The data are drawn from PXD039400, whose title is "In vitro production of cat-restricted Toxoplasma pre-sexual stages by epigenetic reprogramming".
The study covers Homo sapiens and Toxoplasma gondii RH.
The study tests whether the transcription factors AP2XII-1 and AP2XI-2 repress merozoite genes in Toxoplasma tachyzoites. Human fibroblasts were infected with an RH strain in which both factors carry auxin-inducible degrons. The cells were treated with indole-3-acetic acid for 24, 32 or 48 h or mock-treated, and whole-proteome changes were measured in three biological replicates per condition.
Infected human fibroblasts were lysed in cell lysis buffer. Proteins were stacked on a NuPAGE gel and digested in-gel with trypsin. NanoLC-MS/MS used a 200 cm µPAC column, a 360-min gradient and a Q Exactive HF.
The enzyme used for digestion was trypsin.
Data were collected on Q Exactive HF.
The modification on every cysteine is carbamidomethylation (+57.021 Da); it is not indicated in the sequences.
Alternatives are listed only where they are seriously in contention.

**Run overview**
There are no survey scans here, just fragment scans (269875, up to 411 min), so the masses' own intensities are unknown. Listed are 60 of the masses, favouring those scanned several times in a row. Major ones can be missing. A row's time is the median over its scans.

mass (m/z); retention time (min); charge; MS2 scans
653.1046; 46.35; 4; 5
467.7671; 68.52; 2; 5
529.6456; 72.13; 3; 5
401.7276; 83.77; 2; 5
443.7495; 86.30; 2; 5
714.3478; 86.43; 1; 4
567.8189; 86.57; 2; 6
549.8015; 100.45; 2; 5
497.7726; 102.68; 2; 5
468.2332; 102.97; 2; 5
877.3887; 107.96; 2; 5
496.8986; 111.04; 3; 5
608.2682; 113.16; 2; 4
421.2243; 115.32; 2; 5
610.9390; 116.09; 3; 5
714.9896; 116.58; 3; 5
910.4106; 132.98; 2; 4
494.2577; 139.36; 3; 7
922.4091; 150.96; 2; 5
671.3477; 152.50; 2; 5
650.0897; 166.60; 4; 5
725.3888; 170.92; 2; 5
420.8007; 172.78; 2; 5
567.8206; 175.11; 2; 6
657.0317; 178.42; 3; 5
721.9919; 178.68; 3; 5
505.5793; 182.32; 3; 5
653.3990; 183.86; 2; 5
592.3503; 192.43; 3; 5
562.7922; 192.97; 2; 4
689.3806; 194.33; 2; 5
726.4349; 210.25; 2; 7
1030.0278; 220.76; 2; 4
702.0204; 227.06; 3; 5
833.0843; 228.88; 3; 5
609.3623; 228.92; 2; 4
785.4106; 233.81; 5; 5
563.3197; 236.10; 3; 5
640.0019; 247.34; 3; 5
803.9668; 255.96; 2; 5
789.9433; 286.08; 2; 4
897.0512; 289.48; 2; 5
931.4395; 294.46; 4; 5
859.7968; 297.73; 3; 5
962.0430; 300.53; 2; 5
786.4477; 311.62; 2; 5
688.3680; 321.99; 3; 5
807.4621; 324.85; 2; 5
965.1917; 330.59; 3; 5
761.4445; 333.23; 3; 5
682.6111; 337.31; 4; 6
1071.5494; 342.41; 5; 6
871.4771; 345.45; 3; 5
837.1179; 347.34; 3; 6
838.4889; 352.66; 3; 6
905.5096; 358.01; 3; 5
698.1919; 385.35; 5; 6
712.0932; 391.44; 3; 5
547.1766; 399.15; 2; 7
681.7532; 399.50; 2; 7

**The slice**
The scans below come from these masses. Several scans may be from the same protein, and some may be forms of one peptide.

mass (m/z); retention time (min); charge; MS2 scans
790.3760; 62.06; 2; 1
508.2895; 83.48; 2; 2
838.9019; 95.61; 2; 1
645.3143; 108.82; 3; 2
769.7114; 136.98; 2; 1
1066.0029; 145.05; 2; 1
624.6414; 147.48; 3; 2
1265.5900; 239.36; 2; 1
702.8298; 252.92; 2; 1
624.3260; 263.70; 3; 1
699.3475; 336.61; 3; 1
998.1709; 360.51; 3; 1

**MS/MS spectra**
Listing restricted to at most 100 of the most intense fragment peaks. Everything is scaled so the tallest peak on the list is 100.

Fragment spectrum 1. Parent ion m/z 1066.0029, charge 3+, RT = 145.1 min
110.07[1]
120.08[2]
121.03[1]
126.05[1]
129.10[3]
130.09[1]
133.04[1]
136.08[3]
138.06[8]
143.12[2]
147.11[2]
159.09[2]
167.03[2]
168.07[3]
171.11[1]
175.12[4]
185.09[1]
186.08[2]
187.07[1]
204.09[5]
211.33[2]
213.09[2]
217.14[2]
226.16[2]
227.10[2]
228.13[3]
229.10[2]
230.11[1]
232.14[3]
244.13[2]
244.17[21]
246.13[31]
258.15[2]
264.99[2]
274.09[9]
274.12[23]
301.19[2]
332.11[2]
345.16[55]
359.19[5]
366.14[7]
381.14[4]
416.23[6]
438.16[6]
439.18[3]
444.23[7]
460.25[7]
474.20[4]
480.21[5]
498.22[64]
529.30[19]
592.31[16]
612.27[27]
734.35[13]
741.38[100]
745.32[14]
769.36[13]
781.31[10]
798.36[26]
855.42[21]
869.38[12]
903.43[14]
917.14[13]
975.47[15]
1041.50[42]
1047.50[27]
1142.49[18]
Putative peptide: unknown
Part of the spectrum fits: CIAVGESDGSIWNPDGIDPK, 2+, precursor 1065.49. Ions: y1 147.11, y2 244.17, b2 274.12, b3 345.16, y3 359.19, b4 444.23, y5 529.30, y7 741.38, y8 855.42, y9 1041.50

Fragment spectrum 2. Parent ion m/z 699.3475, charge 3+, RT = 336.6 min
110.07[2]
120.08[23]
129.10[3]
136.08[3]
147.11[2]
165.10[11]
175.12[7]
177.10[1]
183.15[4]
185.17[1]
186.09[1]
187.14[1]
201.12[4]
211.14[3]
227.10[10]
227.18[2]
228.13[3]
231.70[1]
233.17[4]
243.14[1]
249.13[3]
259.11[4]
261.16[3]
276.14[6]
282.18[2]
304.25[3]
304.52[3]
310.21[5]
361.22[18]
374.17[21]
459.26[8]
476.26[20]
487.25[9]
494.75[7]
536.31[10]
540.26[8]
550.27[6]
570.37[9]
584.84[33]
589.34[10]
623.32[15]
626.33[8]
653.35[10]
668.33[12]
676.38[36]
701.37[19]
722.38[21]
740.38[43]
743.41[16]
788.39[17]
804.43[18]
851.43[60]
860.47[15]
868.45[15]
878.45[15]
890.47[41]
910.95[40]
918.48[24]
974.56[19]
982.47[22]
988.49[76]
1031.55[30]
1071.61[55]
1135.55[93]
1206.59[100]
Putative peptide: FQPEFLQAFHEVFDSVR - 0.99
Protein: glutamate dehydrogenase (NADP(+)) (TGVEG_293180, A0A125YZM5, Toxoplasma gondii)
Marked peaks:
1206.59 y10
1135.55 y9
988.49 y8
851.43 y7
910.95 y15²⁺
120.08 imm(F)
722.38 y6
374.17 int(PEF)
361.22 y3
623.32 y5
227.10 int(PE)
487.25 int(PEFL)
494.75 y8²⁺
175.12 y1
276.14 b2
233.17 int(FL-CO)
259.11 b2-NH3
261.16 int(FL)
110.07 imm(H)

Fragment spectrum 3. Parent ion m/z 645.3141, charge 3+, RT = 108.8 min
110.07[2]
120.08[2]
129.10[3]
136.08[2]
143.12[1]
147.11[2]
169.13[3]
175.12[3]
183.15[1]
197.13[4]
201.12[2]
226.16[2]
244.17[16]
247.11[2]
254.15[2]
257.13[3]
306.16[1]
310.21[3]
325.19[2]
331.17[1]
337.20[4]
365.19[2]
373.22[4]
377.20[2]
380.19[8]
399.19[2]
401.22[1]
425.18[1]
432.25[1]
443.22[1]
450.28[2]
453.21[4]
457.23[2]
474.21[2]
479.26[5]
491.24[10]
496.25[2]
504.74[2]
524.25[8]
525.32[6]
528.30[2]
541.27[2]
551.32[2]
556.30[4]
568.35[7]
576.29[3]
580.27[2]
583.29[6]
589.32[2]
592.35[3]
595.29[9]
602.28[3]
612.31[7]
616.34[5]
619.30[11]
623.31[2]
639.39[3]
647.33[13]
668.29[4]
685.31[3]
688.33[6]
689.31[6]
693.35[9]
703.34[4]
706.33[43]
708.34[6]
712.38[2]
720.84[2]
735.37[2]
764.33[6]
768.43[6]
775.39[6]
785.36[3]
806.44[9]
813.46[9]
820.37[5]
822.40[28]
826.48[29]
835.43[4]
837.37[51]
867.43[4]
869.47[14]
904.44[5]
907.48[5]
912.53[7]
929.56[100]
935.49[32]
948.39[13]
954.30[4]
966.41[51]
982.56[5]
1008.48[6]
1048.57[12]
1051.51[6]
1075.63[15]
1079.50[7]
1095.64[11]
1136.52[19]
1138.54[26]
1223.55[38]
Putative peptide: AANAGGVAVSGLEMSQNAMR - 0.99
Protein: glutamate dehydrogenase (NADP(+)) (TGVEG_293180, A0A125YZM5, Toxoplasma gondii)
Marked peaks:
966.41 y8
837.37 y7
706.33 y6
1223.55 y11
1136.52 y10
948.39 y8-H2O
619.30 y5
491.24 y4
595.29 b8-NH3
524.25 b7-NH3
1079.50 y9
612.31 b8
689.31 y6-NH3
688.33 y6-H2O
175.12 y1
602.28 y5-NH3
257.13 b3
541.27 b7
377.20 y3
474.21 y4-NH3
306.16 y2
425.18 b6-NH3

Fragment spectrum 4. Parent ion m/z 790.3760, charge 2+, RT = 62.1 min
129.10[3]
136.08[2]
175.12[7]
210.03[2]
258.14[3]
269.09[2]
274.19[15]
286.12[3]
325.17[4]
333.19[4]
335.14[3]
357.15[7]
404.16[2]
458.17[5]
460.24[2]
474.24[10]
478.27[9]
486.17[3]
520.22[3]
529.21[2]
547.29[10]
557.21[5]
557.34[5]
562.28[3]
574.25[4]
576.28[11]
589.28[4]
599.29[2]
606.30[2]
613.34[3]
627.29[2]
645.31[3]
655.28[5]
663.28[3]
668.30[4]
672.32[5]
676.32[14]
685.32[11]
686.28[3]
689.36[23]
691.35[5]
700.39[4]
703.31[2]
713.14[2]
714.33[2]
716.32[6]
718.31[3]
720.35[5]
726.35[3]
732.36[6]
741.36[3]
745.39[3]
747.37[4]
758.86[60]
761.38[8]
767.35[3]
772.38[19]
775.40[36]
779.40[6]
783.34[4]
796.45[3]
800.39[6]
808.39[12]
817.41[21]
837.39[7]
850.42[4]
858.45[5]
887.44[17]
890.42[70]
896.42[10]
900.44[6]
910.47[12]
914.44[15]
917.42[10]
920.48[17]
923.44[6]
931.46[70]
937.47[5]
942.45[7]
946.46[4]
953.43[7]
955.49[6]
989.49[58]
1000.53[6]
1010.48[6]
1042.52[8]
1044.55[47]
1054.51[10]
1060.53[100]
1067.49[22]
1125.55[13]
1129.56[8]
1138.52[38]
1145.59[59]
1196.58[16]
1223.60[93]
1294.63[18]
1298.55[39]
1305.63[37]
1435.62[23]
Putative peptide: GNNAYAVDVESADVR - 0.99
Protein: Sugar phosphate phosphatase (BN1205_097180, B6K903, Toxoplasma gondii)
Marked peaks:
1060.53 y10
1223.60 y11
890.42 y8
989.49 y9
775.40 y7
1294.63 y12
274.19 y2
676.32 y6
547.29 y5
1042.52 y10-H2O
175.12 y1
357.15 b4
286.12 b3
520.22 b5
136.08 imm(Y)
269.09 b3-NH3
Probable second peptide in the scan: AAMCTLNQLNEGTR, 2+, precursor 789.87. Ions: y3 333.19, y5 576.28, y6 689.36, y7 817.41, y8 931.46, y9 1044.55, y10 1145.59, y11 1305.63

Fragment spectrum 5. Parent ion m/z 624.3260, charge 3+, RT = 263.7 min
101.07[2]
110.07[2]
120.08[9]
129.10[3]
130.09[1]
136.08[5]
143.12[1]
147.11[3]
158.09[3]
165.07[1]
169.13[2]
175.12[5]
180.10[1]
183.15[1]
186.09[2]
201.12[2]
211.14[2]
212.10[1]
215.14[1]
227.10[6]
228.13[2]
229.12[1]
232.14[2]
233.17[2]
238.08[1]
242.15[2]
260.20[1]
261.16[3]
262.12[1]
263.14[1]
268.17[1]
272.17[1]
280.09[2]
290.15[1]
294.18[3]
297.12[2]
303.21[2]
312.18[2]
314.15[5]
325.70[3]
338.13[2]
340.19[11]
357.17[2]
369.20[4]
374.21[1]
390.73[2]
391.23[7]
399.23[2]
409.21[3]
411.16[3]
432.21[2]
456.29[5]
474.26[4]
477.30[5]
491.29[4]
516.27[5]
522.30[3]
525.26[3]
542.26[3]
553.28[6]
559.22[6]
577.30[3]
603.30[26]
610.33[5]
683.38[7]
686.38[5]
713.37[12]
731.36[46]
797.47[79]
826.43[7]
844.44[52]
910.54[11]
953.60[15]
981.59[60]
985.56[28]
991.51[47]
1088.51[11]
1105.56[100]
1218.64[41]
Putative peptide: NAQPELLNFLQSFHGR - 0.99
Protein: Probable sucrose-phosphatase (BN1205_006555, A0A125YHN0, Toxoplasma gondii)
Marked peaks:
1105.56 y9
844.44 y7
991.51 y8
731.36 y6
1218.64 y10
603.30 y5
1088.51 y9-NH3
340.19 int(PEL)
120.08 imm(F)
826.43 y7-H2O
227.10 int(PE)
553.28 y9²⁺
516.27 y4
314.15 b3
175.12 y1
369.20 y3
261.16 int(FL)
158.09 a2
233.17 int(FL-CO)
232.14 y2
186.09 b2
242.15 int(LQ)
228.13 int(LN)
297.12 b3-NH3
101.07 imm(Q)
357.17 y6-H2O²⁺
110.07 imm(H)
262.12 int(NF)

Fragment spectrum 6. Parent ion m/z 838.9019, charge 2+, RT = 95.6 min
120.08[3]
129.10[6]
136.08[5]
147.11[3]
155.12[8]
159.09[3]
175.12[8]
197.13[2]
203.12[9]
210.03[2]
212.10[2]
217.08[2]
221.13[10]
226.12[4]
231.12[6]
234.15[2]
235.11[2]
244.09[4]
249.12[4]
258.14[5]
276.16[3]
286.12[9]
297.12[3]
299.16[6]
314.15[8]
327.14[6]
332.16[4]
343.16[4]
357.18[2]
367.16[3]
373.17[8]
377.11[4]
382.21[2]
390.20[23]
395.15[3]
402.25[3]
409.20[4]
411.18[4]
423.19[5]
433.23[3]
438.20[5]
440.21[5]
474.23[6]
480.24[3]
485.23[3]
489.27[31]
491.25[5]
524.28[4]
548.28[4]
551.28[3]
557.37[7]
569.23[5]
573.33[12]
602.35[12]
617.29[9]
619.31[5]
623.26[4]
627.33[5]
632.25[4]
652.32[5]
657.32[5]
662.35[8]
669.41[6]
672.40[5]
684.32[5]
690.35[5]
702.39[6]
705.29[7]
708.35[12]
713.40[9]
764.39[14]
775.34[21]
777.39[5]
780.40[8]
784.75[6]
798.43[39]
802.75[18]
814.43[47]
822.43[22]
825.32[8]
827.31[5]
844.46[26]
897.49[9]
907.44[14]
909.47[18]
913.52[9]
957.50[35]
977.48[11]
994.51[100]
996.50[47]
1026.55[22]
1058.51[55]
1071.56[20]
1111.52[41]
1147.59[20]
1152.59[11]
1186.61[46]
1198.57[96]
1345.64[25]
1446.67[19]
Putative peptide: VMTFSDSSGYIVNEK - 0.99
Protein: glutamate dehydrogenase (NADP(+)) (TGVEG_293180, A0A125YZM5, Toxoplasma gondii)
Marked peaks:
1198.57 y11
996.50 y9
1111.52 y10
489.27 y4
1345.64 y12
390.20 y3
822.43 y7
1446.67 y13
909.47 y8
602.35 y5
203.12 a2
314.15 b3-H2O
231.12 b2
129.10 y1-H2O
258.14 y2-H2O
136.08 imm(Y)
332.16 b3
343.16 int(VNE)
120.08 imm(F)
147.11 y1
395.15 int(SSGY)
276.16 y2

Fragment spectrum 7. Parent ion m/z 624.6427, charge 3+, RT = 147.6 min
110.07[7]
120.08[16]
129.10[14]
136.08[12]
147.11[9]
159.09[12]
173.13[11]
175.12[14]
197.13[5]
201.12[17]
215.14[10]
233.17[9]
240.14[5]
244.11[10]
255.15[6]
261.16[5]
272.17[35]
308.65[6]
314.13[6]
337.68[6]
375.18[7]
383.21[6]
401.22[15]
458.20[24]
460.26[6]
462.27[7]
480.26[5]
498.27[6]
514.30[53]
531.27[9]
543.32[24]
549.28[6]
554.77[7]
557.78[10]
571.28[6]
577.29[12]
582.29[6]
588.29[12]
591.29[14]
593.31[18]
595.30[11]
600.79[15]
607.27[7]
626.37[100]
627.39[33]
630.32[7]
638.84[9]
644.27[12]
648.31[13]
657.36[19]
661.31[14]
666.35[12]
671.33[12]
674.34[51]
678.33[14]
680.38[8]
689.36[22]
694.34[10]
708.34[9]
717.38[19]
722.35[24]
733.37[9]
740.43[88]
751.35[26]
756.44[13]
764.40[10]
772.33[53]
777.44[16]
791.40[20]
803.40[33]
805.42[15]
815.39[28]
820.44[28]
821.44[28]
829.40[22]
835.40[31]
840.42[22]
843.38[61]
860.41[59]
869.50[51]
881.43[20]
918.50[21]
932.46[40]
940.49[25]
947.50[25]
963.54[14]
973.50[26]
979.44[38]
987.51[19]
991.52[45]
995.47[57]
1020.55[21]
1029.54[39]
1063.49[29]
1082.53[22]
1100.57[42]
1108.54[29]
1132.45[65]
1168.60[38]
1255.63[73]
Putative peptide: GREDWQACELLLEPR - 0.99
Protein: Probable sucrose-phosphatase (BN1205_006555, A0A125YHN0, Toxoplasma gondii)
Marked peaks:
1132.45 b9
843.38 b7
772.33 b6
514.30 y4
869.50 y7
1100.57 y9
1029.54 y8
272.17 y2
627.39 y5
815.39 a7
458.20 b4
401.22 y3
175.12 y1
159.09 imm(W)
644.27 b5
314.13 b5-NH3²⁺
383.21 y3-H2O
255.15 y2-NH3

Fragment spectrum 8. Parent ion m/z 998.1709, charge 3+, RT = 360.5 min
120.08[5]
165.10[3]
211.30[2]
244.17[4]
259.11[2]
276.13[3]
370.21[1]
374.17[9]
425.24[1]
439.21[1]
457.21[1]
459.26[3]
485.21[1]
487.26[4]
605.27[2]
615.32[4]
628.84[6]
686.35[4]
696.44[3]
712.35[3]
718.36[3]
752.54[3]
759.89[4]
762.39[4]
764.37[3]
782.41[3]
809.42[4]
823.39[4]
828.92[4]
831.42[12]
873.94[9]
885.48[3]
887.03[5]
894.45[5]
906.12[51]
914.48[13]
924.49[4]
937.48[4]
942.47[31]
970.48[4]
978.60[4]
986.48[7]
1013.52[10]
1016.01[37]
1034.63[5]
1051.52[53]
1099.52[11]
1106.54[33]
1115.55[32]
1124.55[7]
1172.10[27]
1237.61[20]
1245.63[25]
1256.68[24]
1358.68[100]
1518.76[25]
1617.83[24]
Putative peptide: FQPEFLQAFHEVFDSVRPVLCSNPK at M+1 - 0.99
Protein: glutamate dehydrogenase (NADP(+)) (TGVEG_293180, A0A125YZM5, Toxoplasma gondii)
Marked peaks:
1358.68 y23²⁺
1051.52 y18²⁺
906.12 y23³⁺
1016.01 y17²⁺
1106.54 y19-H2O²⁺
1115.55 y19²⁺
942.47 y16²⁺
1172.10 y20²⁺
1518.76 y13
1245.63 b10
1256.68 y11
1617.83 y14
914.48 y8
873.94 y15²⁺
374.17 int(PEF)
628.84 y11²⁺
120.08 imm(F)
686.35 y12²⁺
615.32 int(PEFLQ)
244.17 y2
487.26 int(PEFL)
762.39 b6
759.89 y13²⁺
809.42 y14²⁺
718.36 y6
276.13 b2
605.27 y5
259.11 b2-NH3
485.21 b4-NH3

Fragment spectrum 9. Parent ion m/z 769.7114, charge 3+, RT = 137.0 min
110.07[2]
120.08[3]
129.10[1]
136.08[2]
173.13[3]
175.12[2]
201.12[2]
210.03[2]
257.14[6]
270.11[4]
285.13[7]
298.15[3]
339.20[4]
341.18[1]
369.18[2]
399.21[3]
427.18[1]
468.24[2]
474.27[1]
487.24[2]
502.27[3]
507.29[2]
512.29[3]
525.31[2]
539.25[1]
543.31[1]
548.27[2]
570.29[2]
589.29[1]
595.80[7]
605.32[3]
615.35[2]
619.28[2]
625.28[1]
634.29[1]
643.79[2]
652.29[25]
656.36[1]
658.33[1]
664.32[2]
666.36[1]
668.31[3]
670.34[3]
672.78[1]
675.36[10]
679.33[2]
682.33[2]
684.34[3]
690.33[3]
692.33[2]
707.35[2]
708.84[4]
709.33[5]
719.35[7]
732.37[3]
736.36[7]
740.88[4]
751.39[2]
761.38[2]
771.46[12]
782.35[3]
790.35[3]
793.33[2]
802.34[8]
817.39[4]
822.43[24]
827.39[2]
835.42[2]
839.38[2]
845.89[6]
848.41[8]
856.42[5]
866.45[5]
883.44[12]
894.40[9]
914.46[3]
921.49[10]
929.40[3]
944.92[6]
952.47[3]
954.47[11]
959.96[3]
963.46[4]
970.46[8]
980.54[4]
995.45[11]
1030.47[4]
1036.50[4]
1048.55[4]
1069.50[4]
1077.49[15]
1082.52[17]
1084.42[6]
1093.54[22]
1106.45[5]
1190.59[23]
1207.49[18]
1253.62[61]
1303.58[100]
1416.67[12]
Putative peptide: SLTSPLQYLPENEDSEKEAR at M+1 - 0.55; or SLTSPLQ[Deamidated]YLPENEDSEKEAR - 0.10; or other - 0.35
Protein: Sugar phosphate phosphatase (BN1205_097180, B6K903, Toxoplasma gondii), if the peptide is right
Marked peaks (best match):
1303.58 y11
652.29 y11²⁺
1077.49 y9
1416.67 y12
845.89 y14-NH3²⁺
709.33 y12²⁺ isotope
339.20 int(PLQ)
708.84 y12²⁺
502.27 int(PLQY)
173.13 a2
136.08 imm(Y)
643.79 y11-NH3²⁺
201.12 b2
175.12 y1
615.35 int(PLQYL)
468.24 b5-H2O
539.25 y9²⁺

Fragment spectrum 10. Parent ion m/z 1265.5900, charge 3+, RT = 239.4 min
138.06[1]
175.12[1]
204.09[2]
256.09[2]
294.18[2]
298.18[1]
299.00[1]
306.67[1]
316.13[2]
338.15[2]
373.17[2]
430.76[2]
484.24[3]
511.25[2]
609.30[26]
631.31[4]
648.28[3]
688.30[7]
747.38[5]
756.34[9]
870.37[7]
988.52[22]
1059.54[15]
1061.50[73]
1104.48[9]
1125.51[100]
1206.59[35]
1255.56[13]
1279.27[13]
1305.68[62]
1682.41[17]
Putative peptide: not identified

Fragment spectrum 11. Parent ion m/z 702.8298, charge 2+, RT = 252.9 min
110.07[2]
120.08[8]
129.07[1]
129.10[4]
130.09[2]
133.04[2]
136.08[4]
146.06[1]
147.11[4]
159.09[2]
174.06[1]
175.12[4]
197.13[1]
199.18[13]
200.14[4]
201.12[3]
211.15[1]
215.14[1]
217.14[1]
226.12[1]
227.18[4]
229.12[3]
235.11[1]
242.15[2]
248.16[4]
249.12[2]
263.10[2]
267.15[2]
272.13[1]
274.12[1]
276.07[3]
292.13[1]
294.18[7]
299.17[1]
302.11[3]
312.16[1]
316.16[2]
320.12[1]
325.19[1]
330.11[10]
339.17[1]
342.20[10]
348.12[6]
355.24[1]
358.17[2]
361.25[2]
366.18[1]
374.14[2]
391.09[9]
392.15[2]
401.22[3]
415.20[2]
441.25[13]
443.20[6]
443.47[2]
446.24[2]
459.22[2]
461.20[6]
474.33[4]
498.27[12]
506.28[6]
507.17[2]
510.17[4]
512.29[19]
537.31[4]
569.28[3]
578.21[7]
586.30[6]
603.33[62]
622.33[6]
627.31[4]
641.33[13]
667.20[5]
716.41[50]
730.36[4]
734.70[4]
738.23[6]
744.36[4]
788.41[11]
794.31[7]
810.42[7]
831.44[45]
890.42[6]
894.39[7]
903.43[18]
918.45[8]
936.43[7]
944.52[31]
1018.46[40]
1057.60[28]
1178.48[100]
Putative peptide: LLCDDFEAFFK - 0.99
Protein: Sugar phosphate phosphatase (BN1205_097180, B6K903, Toxoplasma gondii)
Marked peaks:
1178.48 y9
1018.46 y8
512.29 y4
903.43 y7
199.18 a2
441.25 y3
641.33 y5
788.41 y6
391.09 int(CDD)
120.08 imm(F)
294.18 y2
147.11 y1
129.10 y1-H2O
227.18 b2
507.17 int(DDFE)
133.04 imm(C(cam))
392.15 int(DFE)
130.09 y1-NH3
366.18 int(AFF)
312.16 y5-H2O²⁺

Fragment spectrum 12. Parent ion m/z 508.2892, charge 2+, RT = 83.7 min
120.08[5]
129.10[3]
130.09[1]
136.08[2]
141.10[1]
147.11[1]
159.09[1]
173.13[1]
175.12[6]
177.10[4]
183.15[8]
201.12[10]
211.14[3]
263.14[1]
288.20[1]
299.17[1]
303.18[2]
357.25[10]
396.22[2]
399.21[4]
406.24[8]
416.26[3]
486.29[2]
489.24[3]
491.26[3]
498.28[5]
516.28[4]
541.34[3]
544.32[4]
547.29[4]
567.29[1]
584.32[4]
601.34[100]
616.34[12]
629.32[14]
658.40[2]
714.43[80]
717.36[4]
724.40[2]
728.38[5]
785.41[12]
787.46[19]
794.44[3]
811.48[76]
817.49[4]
Putative peptide: GFPLGQIQR - 0.99
Protein: glutamate dehydrogenase (NADP(+)) (TGVEG_293180, A0A125YZM5, Toxoplasma gondii)
Marked peaks:
601.34 y5
714.43 y6
811.48 y7
183.15 int(PL-CO)
406.24 y7²⁺
175.12 y1
120.08 imm(F)
584.32 y5-NH3
177.10 a2
544.32 y4
416.26 y3
211.14 int(PL)
303.18 y2
396.22 int(PLGQ)
299.17 int(LGQ)

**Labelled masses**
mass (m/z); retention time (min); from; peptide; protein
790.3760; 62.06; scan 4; GNNAYAVDVESADVR; Sugar phosphate phosphatase (B6K903)
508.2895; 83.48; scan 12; GFPLGQIQR; glutamate dehydrogenase (NADP(+)) (A0A125YZM5)
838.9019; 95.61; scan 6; VMTFSDSSGYIVNEK; glutamate dehydrogenase (NADP(+)) (A0A125YZM5)
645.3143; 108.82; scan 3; AANAGGVAVSGLEMSQNAMR; glutamate dehydrogenase (NADP(+)) (A0A125YZM5)
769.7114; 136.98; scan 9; SLTSPLQYLPENEDSEKEAR at M+1 (uncertain); Sugar phosphate phosphatase (B6K903), if the peptide is right
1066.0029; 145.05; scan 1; no label; -
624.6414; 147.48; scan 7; GREDWQACELLLEPR; Probable sucrose-phosphatase (A0A125YHN0)
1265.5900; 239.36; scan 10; no label; -
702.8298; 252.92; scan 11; LLCDDFEAFFK; Sugar phosphate phosphatase (B6K903)
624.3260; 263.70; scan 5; NAQPELLNFLQSFHGR; Probable sucrose-phosphatase (A0A125YHN0)
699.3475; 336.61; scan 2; FQPEFLQAFHEVFDSVR; glutamate dehydrogenase (NADP(+)) (A0A125YZM5)
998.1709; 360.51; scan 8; FQPEFLQAFHEVFDSVRPVLCSNPK at M+1; glutamate dehydrogenase (NADP(+)) (A0A125YZM5)

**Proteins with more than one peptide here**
- Scans 2, 3, 6, 8 and 12: 5 peptides of glutamate dehydrogenase (NADP(+)) (TGVEG_293180, A0A125YZM5, Toxoplasma gondii). These scans cover residues 147-171, 385-408 and 500-519 of its 578 residues.
- Scans 4 and 11: 2 peptides of Sugar phosphate phosphatase (BN1205_097180, B6K903, Toxoplasma gondii). These scans cover residues 143-157 and 296-306 of its 548 residues. Scan 9 may belong here too.
- Scans 5 and 7: 2 peptides of Probable sucrose-phosphatase (BN1205_006555, A0A125YHN0, Toxoplasma gondii). These scans cover residues 59-73 and 448-463 of its 542 residues.